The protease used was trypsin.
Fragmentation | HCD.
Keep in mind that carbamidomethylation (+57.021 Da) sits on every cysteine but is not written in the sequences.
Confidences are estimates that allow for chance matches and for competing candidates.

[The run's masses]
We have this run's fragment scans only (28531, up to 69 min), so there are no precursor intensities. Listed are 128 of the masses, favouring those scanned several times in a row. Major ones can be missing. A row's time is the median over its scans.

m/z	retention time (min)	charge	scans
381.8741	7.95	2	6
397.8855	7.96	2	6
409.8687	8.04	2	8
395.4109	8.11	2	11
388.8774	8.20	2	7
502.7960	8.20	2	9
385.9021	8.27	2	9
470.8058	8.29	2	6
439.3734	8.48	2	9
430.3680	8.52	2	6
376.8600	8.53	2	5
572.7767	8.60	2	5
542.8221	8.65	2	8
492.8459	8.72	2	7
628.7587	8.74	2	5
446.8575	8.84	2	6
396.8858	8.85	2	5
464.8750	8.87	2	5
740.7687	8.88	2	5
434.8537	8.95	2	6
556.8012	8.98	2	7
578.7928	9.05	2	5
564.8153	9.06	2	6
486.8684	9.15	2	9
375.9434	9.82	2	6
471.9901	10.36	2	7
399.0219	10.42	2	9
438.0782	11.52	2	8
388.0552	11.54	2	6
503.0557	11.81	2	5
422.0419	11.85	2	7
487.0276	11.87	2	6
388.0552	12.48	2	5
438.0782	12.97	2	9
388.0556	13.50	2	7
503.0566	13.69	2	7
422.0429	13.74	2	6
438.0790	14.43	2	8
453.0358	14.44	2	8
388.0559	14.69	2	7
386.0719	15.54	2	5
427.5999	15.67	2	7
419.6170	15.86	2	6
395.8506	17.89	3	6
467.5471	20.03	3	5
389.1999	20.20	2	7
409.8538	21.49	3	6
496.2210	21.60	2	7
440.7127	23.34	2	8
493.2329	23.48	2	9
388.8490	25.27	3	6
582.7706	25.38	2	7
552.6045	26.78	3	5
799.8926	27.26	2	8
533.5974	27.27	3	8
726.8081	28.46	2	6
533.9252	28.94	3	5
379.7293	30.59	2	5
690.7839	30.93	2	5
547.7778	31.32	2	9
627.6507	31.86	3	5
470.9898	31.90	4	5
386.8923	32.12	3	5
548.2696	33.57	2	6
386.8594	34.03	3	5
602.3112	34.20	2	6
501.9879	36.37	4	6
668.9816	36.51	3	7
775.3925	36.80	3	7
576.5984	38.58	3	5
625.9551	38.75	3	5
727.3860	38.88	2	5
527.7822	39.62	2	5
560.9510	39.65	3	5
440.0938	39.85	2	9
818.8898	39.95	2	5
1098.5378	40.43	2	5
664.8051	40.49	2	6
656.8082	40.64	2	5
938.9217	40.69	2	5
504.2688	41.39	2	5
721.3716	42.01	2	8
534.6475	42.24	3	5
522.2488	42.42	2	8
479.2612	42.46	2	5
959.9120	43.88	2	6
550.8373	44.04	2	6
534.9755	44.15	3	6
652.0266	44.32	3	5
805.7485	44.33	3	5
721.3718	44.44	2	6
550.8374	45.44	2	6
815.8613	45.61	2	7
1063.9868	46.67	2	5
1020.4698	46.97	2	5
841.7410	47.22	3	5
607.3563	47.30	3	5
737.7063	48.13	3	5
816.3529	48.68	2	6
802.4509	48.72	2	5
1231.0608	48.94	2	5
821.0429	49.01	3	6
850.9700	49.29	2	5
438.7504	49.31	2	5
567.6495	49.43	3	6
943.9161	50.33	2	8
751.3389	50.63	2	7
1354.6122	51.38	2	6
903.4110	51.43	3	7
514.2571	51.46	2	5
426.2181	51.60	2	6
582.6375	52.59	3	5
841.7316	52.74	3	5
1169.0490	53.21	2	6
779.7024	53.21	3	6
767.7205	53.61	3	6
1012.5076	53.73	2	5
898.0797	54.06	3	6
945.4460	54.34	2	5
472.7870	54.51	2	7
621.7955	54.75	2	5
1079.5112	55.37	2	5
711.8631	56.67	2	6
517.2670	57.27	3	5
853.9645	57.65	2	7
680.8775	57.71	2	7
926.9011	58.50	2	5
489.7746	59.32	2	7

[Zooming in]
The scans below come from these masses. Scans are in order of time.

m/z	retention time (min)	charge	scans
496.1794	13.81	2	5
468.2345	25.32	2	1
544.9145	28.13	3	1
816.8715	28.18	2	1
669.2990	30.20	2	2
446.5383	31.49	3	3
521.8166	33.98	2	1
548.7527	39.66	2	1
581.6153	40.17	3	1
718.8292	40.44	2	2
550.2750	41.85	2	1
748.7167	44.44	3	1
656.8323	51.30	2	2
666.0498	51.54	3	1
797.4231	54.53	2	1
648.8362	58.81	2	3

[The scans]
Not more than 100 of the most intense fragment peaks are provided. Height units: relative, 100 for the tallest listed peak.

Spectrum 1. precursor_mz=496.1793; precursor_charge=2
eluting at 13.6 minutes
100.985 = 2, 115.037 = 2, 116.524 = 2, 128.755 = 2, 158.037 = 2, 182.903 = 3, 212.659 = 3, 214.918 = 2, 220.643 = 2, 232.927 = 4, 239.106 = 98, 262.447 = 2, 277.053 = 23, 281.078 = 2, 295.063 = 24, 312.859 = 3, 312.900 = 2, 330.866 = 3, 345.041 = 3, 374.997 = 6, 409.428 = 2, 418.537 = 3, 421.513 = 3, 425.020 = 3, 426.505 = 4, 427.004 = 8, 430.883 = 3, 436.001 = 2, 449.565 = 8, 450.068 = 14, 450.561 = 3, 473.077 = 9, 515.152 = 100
First choice: none found

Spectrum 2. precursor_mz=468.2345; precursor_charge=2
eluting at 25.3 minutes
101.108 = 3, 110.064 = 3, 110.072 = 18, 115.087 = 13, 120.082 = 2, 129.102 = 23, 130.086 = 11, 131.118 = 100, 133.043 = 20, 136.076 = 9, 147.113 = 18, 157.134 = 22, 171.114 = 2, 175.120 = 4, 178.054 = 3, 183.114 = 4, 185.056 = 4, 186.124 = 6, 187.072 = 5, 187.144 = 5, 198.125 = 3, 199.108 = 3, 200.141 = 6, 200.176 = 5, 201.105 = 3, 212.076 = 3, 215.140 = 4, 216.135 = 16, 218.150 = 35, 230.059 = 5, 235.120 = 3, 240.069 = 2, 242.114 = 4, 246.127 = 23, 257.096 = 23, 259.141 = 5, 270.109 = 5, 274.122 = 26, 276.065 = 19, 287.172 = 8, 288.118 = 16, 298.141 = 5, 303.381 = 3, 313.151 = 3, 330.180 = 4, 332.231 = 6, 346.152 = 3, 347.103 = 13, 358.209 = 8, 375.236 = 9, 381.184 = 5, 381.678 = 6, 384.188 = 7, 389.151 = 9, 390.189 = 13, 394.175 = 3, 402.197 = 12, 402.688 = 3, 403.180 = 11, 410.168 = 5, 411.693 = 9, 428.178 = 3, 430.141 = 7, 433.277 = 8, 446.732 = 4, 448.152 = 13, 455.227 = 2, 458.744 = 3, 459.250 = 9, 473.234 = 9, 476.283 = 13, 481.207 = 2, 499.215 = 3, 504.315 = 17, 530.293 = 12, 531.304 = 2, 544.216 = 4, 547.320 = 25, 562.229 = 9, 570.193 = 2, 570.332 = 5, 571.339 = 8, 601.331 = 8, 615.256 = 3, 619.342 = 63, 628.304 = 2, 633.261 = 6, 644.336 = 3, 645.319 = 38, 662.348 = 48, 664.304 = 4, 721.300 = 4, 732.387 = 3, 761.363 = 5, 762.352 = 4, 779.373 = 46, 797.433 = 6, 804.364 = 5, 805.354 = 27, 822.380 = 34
First choice: LCDATR(+0.98)AK
Chance of being right: 90%
Peak annotations:
- Imm-K, 101.108
- y_1-H2O, 129.102
- y_1-NH3, 130.086
- Imm-C(cam), 133.043
- y_1, 147.113
- y_2-H2O, 200.141
- y_2, 218.150
- a_2, 246.127
- internal DAT-H2O, 270.109
- b_2, 274.122
- internal DAT, 288.118
- internal ATR(+0.98), 330.180
- internal CDA, 347.103
- y_3-NH3, 358.209
- y_3, 375.236
- b_3, 389.151
- y_7-H2O++, 402.688
- y_7-NH3++, 403.180
- y_7++, 411.693
- internal CDAT, 448.152
- y_4, 476.283
- y_5-NH3, 530.293
- y_5, 547.320
- y_6-H2O, 644.336
- y_6-NH3, 645.319
- y_6, 662.348
- y_7-H2O, 804.364
- y_7-NH3, 805.354
- y_7, 822.380

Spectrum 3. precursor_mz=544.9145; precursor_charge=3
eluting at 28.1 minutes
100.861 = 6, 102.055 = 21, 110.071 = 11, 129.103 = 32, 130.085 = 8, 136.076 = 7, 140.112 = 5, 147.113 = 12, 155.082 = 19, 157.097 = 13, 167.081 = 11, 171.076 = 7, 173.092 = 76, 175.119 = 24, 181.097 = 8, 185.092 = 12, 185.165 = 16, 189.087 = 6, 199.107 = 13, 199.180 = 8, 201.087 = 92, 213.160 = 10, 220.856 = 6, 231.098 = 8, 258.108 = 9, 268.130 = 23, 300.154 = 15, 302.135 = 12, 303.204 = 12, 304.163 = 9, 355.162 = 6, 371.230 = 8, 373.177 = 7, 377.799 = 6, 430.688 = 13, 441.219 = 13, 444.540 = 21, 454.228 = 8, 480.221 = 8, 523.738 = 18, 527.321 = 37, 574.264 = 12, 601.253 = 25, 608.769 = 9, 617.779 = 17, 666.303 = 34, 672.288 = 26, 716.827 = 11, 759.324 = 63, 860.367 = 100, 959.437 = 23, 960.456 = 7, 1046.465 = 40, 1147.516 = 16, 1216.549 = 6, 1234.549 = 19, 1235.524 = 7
First choice: AETPSTSVTSACHER
Chance of being right: 99%
Peak annotations:
- Imm-E, 102.055
- Imm-H, 110.071
- internal PS-CO, 157.097
- internal PS-H2O, 167.081
- internal ST-H2O, 171.076
- a_2, 173.092
- y_1, 175.119
- internal TP-H2O, 181.097
- internal PS, 185.092
- internal ST, 189.087
- internal TP, 199.107
- b_2, 201.087
- internal ET, 231.098
- b_3, 302.135
- y_2, 304.163
- y_7++, 430.688
- y_3, 441.219
- y_12+++, 444.540
- y_8++, 480.221
- y_9++, 523.738
- y_10++, 574.264
- y_4, 601.253
- y_11-H2O++, 608.769
- y_11++, 617.779
- y_12++, 666.303
- y_5, 672.288
- y_13++, 716.827
- y_6, 759.324
- y_7, 860.367
- y_8, 959.437
- y_9, 1046.465
- y_10, 1147.516
- y_11, 1234.549

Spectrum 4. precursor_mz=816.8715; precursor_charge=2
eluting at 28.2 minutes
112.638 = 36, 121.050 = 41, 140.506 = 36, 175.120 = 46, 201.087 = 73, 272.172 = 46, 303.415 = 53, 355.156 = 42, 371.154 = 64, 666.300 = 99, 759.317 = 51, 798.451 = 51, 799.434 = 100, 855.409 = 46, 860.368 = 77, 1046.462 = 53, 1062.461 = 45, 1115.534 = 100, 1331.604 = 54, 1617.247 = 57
The same neutral mass as scan 3, at another charge and at about the same time. Shared peaks include scan 3's b_2, y_1, y_6, y_7, y_9 and y_12++.
First choice: AETPSTSVTSACHER
Chance of being right: 90%
Peak annotations:
- y_1, 175.120
- b_2, 201.087
- y_12++, 666.300
- y_6, 759.317
- y_7, 860.368
- y_9, 1046.462
- y_12, 1331.604

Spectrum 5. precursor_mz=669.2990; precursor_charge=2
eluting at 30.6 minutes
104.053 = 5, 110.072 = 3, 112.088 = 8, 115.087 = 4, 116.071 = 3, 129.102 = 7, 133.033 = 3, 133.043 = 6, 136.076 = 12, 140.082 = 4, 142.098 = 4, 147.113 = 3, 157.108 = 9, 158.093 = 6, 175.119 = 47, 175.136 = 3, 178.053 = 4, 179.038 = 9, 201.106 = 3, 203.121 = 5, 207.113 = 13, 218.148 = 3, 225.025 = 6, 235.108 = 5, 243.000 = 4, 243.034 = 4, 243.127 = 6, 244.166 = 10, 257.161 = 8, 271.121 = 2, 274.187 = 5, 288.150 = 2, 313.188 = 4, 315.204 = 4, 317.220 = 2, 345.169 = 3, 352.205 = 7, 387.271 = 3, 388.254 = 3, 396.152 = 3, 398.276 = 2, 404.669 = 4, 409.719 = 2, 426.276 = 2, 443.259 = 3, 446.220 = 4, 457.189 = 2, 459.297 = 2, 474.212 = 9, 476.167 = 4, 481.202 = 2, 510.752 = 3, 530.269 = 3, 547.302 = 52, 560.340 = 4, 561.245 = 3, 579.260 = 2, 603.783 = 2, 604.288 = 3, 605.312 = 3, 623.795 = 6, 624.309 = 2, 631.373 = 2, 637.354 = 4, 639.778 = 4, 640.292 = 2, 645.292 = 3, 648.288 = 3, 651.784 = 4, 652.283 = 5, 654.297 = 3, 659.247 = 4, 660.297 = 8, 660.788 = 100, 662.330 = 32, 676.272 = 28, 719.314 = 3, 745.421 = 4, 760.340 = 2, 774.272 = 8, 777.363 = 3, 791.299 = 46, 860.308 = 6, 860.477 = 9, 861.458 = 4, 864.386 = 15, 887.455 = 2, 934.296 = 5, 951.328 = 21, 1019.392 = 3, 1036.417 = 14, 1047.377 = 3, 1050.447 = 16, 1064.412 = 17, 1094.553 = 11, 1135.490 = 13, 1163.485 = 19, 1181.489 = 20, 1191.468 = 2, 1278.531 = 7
First choice: RMGESDDCIVR
Chance of being right: 99%
Peak annotations:
- Imm-M, 104.053
- Imm-R-NH3, 112.088
- Imm-C(cam), 133.043
- y_1-H2O, 157.108
- y_1-NH3, 158.093
- y_1, 175.119
- y_2-NH3, 257.161
- b_2-NH3, 271.121
- y_2, 274.187
- b_2, 288.150
- b_3, 345.169
- y_3, 387.271
- b_7++, 396.152
- a_4, 446.220
- b_4-NH3, 457.189
- b_4, 474.212
- b_8++, 476.167
- y_4-NH3, 530.269
- y_4, 547.302
- b_5, 561.245
- b_6-NH3, 659.247
- prec-H2O++, 660.297
- prec-NH3++, 660.788
- y_5, 662.330
- b_6, 676.272
- b_7-NH3, 774.272
- y_6, 777.363
- b_7, 791.299
- y_7, 864.386
- b_8-NH3, 934.296
- b_8, 951.328
- a_9, 1036.417
- b_9-NH3, 1047.377
- y_9, 1050.447
- b_9, 1064.412
- a_10, 1135.490
- b_10, 1163.485
- y_10, 1181.489

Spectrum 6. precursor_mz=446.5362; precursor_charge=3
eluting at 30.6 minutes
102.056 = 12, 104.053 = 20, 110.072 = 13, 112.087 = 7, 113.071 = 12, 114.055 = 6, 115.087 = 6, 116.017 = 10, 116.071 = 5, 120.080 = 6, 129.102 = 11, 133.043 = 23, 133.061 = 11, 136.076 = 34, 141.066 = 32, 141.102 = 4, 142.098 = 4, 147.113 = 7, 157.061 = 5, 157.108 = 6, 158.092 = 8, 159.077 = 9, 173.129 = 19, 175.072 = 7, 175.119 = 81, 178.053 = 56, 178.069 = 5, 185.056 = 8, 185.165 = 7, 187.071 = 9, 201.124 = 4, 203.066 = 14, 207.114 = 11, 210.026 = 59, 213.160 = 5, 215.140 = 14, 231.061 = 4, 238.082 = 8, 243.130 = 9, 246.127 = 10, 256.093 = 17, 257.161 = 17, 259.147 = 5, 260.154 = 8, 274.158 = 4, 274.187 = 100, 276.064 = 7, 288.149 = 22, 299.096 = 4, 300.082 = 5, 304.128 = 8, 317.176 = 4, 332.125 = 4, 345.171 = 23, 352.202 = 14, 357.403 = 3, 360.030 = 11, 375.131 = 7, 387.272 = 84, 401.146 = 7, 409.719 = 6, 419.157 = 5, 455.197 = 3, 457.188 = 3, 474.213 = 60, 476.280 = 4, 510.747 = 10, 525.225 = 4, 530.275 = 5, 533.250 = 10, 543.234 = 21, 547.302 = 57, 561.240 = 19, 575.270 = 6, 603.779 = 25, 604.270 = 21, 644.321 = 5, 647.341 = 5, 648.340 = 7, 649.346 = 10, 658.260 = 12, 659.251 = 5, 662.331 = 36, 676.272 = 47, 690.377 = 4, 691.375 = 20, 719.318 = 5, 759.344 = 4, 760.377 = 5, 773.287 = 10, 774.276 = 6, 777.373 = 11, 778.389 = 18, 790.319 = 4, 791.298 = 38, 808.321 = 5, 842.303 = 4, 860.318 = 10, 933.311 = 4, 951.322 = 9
The same neutral mass as scan 5, at another charge and at about the same time. Shared peaks include that scan's b_6, b_7, b_8, y_1, y_2, y_3, y_4 and y_5.
First choice: RMGESDDCIVR
Chance of being right: 99%
Peak annotations:
- Imm-E, 102.056
- Imm-M, 104.053
- Imm-R-NH3, 112.087
- Imm-C(cam), 133.043
- y_1-H2O, 157.108
- y_1-NH3, 158.092
- internal GE-CO, 159.077
- internal SD-CO, 175.072
- y_1, 175.119
- internal SD-H2O, 185.056
- internal IV-CO, 185.165
- internal GE, 187.071
- internal SD, 203.066
- internal IV, 213.160
- internal DD, 231.061
- y_2-NH3, 257.161
- a_2, 260.154
- y_4++, 274.158
- y_2, 274.187
- internal DC, 276.064
- b_2, 288.149
- a_3, 317.176
- b_3, 345.171
- y_3, 387.272
- b_4-NH3, 457.188
- b_4, 474.213
- y_4-NH3, 530.275
- a_5, 533.250
- b_5-H2O, 543.234
- y_4, 547.302
- b_5, 561.240
- y_5-H2O, 644.321
- b_6-H2O, 658.260
- b_6-NH3, 659.251
- y_5, 662.331
- b_6, 676.272
- y_6-H2O, 759.344
- b_7-H2O, 773.287
- b_7-NH3, 774.276
- b_7, 791.298
- b_8-H2O, 933.311
- b_8, 951.322

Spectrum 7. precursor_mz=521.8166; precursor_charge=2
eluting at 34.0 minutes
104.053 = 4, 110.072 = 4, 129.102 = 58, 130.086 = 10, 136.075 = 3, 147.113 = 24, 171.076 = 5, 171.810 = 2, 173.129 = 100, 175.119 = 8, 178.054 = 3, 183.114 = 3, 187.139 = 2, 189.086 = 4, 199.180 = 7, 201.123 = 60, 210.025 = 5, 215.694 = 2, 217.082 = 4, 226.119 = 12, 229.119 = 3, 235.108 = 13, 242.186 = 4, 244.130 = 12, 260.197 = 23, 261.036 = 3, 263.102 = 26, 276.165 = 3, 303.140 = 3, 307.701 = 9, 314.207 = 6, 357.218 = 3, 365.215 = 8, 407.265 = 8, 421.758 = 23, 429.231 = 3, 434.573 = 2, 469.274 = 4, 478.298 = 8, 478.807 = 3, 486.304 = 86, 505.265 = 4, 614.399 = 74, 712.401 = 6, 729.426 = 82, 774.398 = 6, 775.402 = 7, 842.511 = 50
First choice: SLIDKPITR
Chance of being right: 99%
Peak annotations:
- a_2, 173.129
- y_1, 175.119
- b_2-H2O, 183.114
- b_2, 201.123
- internal ID, 229.119
- internal DK, 244.130
- y_2, 276.165
- y_5++, 307.701
- b_3, 314.207
- y_6++, 365.215
- y_7++, 421.758
- b_4, 429.231
- y_4-NH3, 469.274
- y_8++, 478.298
- y_4, 486.304
- y_5, 614.399
- y_6-NH3, 712.401
- y_6, 729.426
- y_7, 842.511

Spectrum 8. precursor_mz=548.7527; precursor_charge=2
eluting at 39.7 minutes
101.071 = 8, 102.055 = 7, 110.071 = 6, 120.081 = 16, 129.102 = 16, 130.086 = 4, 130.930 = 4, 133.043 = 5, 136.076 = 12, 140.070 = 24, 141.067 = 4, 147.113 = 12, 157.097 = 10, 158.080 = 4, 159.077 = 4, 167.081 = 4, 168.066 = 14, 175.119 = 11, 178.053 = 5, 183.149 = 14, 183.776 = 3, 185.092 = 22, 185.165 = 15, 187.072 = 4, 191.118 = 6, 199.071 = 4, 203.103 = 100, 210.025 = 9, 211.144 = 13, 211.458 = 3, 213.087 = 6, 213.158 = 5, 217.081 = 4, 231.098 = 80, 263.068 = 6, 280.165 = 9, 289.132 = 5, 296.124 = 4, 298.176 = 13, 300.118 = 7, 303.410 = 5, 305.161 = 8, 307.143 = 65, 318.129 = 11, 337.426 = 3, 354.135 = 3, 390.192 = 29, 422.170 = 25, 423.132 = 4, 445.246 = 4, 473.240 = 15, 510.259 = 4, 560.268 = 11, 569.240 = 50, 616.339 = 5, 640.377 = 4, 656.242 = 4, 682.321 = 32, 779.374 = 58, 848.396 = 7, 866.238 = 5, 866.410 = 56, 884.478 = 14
First choice: TESPLFDCK
Chance of being right: 99%
Peak annotations:
- Imm-E, 102.055
- Imm-F, 120.081
- y_1-H2O, 129.102
- y_1-NH3, 130.086
- Imm-C(cam), 133.043
- y_1, 147.113
- internal SP-CO, 157.097
- internal SP-H2O, 167.081
- internal PL-CO, 183.149
- internal SP, 185.092
- internal ES-H2O, 199.071
- a_2, 203.103
- internal PL, 211.144
- b_2-H2O, 213.087
- internal ES, 217.081
- b_2, 231.098
- internal SPL-H2O, 280.165
- y_2-H2O, 289.132
- internal SPL, 298.176
- b_3-H2O, 300.118
- y_2, 307.143
- b_3, 318.129
- y_6++, 390.192
- y_3, 422.170
- internal FDC, 423.132
- internal SPLF, 445.246
- internal PLFD, 473.240
- b_5-H2O, 510.259
- y_4, 569.240
- y_5, 682.321
- y_6, 779.374
- y_7-H2O, 848.396
- y_7, 866.410

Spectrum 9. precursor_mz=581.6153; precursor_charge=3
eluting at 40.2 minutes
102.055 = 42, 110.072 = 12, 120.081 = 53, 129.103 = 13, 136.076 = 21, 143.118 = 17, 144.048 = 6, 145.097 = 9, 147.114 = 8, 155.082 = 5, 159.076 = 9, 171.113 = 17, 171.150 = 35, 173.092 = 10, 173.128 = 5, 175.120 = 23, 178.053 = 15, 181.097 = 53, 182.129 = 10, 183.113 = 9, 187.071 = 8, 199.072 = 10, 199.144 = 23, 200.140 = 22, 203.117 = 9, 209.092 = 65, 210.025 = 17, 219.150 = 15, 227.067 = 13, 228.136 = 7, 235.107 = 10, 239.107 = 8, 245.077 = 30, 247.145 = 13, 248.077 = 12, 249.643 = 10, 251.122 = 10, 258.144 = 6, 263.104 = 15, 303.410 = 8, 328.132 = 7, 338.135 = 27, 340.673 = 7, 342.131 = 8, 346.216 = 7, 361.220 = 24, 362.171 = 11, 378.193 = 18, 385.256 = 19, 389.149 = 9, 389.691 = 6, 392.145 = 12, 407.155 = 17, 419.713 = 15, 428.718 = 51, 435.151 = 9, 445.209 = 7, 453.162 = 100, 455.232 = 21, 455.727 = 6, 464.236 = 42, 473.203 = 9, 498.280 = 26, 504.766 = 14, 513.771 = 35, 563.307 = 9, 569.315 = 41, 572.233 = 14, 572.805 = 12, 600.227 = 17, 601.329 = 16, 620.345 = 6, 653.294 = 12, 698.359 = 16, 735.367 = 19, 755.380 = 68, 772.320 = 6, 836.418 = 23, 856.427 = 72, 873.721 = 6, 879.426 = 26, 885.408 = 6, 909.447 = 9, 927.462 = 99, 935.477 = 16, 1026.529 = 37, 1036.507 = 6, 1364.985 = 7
First choice: EPEDFVVATGEAHSVR
Chance of being right: 99%
Peak annotations:
- a_1, 102.055
- Imm-H, 110.072
- Imm-F, 120.081
- internal VA-CO, 143.118
- internal AT-CO, 145.097
- internal AT-H2O, 155.082
- internal TG, 159.076
- internal VA, 171.113
- internal VV-CO, 171.150
- internal AT, 173.092
- y_1, 175.120
- internal GE, 187.071
- internal VV, 199.144
- b_2-H2O, 209.092
- internal FV-CO, 219.150
- internal ED-H2O, 227.067
- internal DF-CO, 235.107
- internal ED, 245.077
- internal FV, 247.145
- y_4++, 249.643
- internal DF, 263.104
- b_3-H2O, 338.135
- internal PED, 342.131
- y_3, 361.220
- internal DFV, 362.171
- y_7++, 378.193
- internal EDF, 392.145
- y_8-H2O++, 419.713
- y_8++, 428.718
- b_4-H2O, 453.162
- y_9-H2O++, 455.232
- y_9-NH3++, 455.727
- y_9++, 464.236
- y_4, 498.280
- y_10-H2O++, 504.766
- y_10++, 513.771
- y_11++, 563.307
- y_5, 569.315
- b_5-H2O, 600.227
- y_6, 698.359
- y_7, 755.380
- y_8, 856.427
- y_9-H2O, 909.447
- y_9, 927.462
- y_10, 1026.529

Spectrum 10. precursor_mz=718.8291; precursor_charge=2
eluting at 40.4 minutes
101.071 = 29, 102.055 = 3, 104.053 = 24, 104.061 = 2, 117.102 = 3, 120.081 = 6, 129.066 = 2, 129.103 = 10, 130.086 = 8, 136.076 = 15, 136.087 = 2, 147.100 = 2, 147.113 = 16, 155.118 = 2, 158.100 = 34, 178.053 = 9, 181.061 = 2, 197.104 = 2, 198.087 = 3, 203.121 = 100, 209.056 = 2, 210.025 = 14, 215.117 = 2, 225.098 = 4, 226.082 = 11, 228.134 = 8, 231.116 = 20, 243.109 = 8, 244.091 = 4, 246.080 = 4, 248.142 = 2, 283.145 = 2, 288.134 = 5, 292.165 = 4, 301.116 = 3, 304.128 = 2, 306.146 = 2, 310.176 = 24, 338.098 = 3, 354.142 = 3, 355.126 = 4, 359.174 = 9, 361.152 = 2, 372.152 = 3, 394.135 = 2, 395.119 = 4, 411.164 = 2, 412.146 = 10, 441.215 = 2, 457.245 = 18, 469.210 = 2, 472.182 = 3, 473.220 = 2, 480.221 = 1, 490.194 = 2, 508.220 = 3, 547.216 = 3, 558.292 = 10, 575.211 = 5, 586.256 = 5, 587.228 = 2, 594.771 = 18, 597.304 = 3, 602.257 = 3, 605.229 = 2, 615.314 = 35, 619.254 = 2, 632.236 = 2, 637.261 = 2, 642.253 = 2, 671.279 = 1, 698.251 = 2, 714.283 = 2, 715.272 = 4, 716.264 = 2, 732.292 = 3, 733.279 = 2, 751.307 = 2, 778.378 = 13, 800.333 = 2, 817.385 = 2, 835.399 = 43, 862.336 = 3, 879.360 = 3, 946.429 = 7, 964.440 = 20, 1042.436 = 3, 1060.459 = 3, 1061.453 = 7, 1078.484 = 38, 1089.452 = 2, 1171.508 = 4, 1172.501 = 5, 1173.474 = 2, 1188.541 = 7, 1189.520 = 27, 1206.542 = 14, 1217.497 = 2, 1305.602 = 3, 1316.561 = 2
First choice: MVQNEGYGTFYK
Chance of being right: 99%
Peak annotations:
- Imm-Q, 101.071
- Imm-E, 102.055
- Imm-M, 104.053
- Imm-F, 120.081
- y_1-H2O, 129.103
- y_1-NH3, 130.086
- Imm-Y, 136.076
- y_1, 147.113
- a_2, 203.121
- internal NE-H2O, 226.082
- internal VQ, 228.134
- b_2, 231.116
- internal QN, 243.109
- internal NE, 244.091
- internal GTF-H2O, 288.134
- y_2-H2O, 292.165
- internal NEG, 301.116
- internal GTF, 306.146
- y_2, 310.176
- internal QNE-H2O, 354.142
- b_3, 359.174
- internal QNE, 372.152
- y_3, 457.245
- internal YGTF, 469.210
- b_4, 473.220
- y_4, 558.292
- y_10-H2O++, 594.771
- y_5-H2O, 597.304
- b_5, 602.257
- y_5, 615.314
- b_6-NH3, 642.253
- y_6, 778.378
- y_7-H2O, 817.385
- y_7, 835.399
- b_8-NH3, 862.336
- b_8, 879.360
- y_8-H2O, 946.429
- y_8, 964.440
- y_9-NH3, 1061.453
- y_9, 1078.484
- y_10-H2O, 1188.541
- y_10-NH3, 1189.520
- y_10, 1206.542
- y_11, 1305.602

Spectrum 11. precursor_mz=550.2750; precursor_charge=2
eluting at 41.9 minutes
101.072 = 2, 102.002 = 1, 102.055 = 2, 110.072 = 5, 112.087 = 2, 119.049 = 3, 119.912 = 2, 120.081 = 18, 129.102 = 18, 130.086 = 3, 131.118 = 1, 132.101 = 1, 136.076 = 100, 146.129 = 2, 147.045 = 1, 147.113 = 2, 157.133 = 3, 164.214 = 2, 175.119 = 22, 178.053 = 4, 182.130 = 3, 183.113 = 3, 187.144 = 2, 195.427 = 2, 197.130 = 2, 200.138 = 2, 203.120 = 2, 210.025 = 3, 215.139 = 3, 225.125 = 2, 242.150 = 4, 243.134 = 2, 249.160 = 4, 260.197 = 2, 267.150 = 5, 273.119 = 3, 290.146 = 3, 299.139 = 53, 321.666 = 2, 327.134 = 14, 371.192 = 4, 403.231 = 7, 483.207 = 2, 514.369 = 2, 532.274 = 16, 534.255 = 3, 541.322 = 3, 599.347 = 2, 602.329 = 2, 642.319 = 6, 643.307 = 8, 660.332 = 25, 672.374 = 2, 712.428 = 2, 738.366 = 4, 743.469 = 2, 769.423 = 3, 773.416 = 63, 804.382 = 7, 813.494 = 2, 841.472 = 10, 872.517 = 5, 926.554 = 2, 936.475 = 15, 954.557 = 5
First choice: YYLQEIDR
Chance of being right: 99%
Peak annotations:
- Imm-Q, 101.072
- Imm-E, 102.055
- Imm-R-NH3, 112.087
- Imm-Y, 136.076
- y_1, 175.119
- internal EI-CO, 215.139
- internal EI-H2O, 225.125
- internal LQ, 242.150
- internal EI, 243.134
- y_2-NH3, 273.119
- y_2, 290.146
- a_2, 299.139
- y_5-H2O++, 321.666
- b_2, 327.134
- internal LQE, 371.192
- y_3, 403.231
- y_4, 532.274
- internal YLQE, 534.255
- y_5-H2O, 642.319
- y_5-NH3, 643.307
- y_5, 660.332
- y_6, 773.416
- y_7, 936.475

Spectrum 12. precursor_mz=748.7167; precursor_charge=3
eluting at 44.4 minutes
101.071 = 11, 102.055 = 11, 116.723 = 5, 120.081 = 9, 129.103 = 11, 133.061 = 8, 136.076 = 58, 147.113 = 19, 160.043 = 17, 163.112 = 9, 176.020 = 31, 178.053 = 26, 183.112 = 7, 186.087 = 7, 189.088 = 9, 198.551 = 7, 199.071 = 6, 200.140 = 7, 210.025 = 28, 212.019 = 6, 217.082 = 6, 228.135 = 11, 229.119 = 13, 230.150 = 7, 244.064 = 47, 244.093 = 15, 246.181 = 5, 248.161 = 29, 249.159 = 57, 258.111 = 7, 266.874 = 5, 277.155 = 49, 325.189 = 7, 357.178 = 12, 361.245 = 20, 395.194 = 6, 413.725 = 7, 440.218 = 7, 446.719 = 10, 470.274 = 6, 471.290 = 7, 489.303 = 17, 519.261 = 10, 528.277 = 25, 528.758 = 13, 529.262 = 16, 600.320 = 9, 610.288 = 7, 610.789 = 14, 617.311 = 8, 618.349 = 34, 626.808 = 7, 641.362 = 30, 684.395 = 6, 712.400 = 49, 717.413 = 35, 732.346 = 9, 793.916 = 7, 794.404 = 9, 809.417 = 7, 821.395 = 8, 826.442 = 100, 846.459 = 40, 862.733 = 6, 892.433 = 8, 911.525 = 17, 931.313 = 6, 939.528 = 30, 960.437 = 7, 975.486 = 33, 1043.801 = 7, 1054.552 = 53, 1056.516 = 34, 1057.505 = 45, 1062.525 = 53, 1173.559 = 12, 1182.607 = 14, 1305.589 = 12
First choice: IREELANLDQSEEVEQITK
Chance of being right: 99%
Peak annotations:
- Imm-Q, 101.071
- Imm-E, 102.055
- y_1-H2O, 129.103
- y_1, 147.113
- internal AN, 186.087
- internal SE-CO, 189.088
- internal SE-H2O, 199.071
- internal NL-CO, 200.140
- internal SE, 217.082
- internal NL, 228.135
- internal LD, 229.119
- y_2-H2O, 230.150
- internal DQ, 244.093
- y_2, 248.161
- internal EQ, 258.111
- internal LDQ, 357.178
- y_3, 361.245
- b_7++, 413.725
- y_4-H2O, 471.290
- y_4, 489.303
- b_9-NH3++, 519.261
- b_4, 528.277
- y_5, 618.349
- b_11-NH3++, 626.808
- b_5, 641.362
- b_6, 712.400
- y_6, 717.413
- b_7-NH3, 809.417
- b_7, 826.442
- y_7, 846.459
- b_8, 939.528
- b_9, 1054.552
- y_9, 1062.525
- y_10-NH3, 1173.559
- b_10, 1182.607

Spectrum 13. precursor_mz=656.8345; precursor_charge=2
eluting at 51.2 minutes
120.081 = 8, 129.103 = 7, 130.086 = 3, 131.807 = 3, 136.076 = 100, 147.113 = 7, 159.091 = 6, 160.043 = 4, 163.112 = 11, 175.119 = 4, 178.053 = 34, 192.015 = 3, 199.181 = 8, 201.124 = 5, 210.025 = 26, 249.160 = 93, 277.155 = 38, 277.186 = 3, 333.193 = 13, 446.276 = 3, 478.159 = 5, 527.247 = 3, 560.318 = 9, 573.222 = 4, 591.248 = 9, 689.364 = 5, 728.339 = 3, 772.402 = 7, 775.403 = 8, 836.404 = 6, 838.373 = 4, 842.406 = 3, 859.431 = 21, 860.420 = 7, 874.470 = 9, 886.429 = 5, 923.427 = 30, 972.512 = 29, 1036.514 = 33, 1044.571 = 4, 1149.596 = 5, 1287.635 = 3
First choice: YLLSM(+15.99)ENLWK
Chance of being right: 99%
Peak annotations:
- y_1-H2O, 129.103
- y_1-NH3, 130.086
- Imm-Y, 136.076
- y_1, 147.113
- Imm-W, 159.091
- internal LS, 201.124
- a_2, 249.160
- b_2, 277.155
- y_2, 333.193
- y_3, 446.276
- internal SM(+15.99)EN, 478.159
- y_4, 560.318
- y_5, 689.364
- y_6-CH4SO, 772.402
- y_6, 836.404
- y_7-CH4SO, 859.431
- y_7, 923.427
- y_8-CH4SO, 972.512
- y_8, 1036.514
- y_9, 1149.596

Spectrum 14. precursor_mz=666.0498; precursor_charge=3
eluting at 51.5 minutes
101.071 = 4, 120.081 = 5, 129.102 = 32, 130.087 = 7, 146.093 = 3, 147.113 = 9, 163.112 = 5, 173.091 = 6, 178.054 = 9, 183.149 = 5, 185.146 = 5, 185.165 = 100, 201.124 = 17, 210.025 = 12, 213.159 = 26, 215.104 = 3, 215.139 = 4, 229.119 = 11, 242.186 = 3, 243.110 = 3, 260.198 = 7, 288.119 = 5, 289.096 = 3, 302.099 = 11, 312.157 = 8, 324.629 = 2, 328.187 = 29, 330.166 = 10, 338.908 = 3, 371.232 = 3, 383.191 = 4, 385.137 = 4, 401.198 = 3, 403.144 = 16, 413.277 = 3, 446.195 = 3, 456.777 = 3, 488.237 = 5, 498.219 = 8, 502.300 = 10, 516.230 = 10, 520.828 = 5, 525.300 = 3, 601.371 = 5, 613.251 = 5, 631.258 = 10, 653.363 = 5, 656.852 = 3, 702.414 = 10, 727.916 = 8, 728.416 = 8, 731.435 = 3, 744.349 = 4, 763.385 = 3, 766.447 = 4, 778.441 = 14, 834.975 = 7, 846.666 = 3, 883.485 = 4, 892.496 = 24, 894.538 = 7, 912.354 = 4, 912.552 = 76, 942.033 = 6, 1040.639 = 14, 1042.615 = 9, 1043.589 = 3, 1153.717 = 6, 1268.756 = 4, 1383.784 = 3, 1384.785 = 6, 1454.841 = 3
First choice: LVDLTADDLKPLTVNQIK
Chance of being right: 99%
Peak annotations:
- Imm-Q, 101.071
- y_1-H2O, 129.102
- y_1-NH3, 130.087
- y_1, 147.113
- internal TA, 173.091
- a_2, 185.165
- internal TV, 201.124
- b_2, 213.159
- internal VD, 215.104
- internal LT, 215.139
- internal DL, 229.119
- y_2-H2O, 242.186
- internal NQ, 243.110
- y_2, 260.198
- internal TAD, 288.119
- internal ADD, 302.099
- internal DLT-H2O, 312.157
- b_3, 328.187
- internal DLT, 330.166
- y_3-NH3, 371.232
- internal TADD, 403.144
- y_8++, 456.777
- y_4, 502.300
- y_9++, 520.828
- internal PLTVN, 525.300
- y_5, 601.371
- internal PLTVNQ, 653.363
- y_6, 702.414
- y_13++, 727.916
- y_13++ iso1, 728.416
- y_14++, 778.441
- y_15++, 834.975
- y_16-H2O++, 883.485
- y_16++, 892.496
- y_8-H2O, 894.538
- y_8, 912.552
- y_17++, 942.033
- y_9, 1040.639
- y_10, 1153.717
- y_11, 1268.756
- y_12, 1383.784
- y_13, 1454.841

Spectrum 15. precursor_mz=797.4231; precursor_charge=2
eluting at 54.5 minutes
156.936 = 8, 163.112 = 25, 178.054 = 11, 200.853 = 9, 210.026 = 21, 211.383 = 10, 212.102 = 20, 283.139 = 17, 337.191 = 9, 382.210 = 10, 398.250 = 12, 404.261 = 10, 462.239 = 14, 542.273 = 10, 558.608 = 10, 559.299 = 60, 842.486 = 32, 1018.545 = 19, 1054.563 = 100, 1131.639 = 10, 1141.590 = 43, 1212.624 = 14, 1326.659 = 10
First choice: LGPNASPDGLIPWTR
Chance of being right: 99%
Peak annotations:
- internal PN, 212.102
- internal PNA, 283.139
- b_4, 382.210
- y_3, 462.239
- y_4-NH3, 542.273
- y_4, 559.299
- y_7, 842.486
- y_9, 1054.563
- y_10, 1141.590
- y_11, 1212.624
- y_12, 1326.659

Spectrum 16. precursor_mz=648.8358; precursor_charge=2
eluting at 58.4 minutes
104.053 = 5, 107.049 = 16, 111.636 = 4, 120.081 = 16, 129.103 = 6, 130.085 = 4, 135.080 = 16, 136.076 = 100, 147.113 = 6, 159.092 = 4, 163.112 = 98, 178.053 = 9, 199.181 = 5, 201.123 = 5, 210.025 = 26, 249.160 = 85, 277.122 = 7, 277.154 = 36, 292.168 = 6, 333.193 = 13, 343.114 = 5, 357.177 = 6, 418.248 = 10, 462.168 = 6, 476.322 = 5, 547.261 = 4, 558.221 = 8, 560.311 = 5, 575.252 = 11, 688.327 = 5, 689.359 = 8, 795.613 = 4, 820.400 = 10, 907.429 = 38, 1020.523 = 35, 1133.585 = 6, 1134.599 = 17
Relative to scan 13, the neutral mass is about 16.00 Da lighter. Recurring here: scan 13's b_2, y_1, y_2, y_4 and y_5. Shifted by that mass: scan 13's y_6 to 820.400, y_7 to 907.429, y_8 to 1020.523, y_9 to 1133.585.
First choice: YLLSMENLWK
Chance of being right: 99%
Peak annotations:
- Imm-M, 104.053
- y_1-H2O, 129.103
- y_1-NH3, 130.085
- Imm-Y, 136.076
- y_1, 147.113
- Imm-W, 159.092
- internal LS, 201.123
- a_2, 249.160
- b_2, 277.154
- y_2, 333.193
- internal ENL, 357.177
- internal SMEN, 462.168
- y_4, 560.311
- y_5, 689.359
- y_6, 820.400
- y_7, 907.429
- y_8, 1020.523
- y_9, 1133.585

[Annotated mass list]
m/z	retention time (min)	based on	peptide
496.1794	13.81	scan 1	no label
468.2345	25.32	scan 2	LCDATR(+0.98)AK
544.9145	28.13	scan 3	AETPSTSVTSACHER
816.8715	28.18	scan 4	AETPSTSVTSACHER
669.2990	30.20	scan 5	RMGESDDCIVR
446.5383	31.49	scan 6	RMGESDDCIVR
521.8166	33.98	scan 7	SLIDKPITR
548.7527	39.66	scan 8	TESPLFDCK
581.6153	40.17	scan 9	EPEDFVVATGEAHSVR
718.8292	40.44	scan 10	MVQNEGYGTFYK
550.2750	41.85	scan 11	YYLQEIDR
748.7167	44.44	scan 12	IREELANLDQSEEVEQITK
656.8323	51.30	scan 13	YLLSM(+15.99)ENLWK
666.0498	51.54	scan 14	LVDLTADDLKPLTVNQIK
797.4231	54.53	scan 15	LGPNASPDGLIPWTR
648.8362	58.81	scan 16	YLLSMENLWK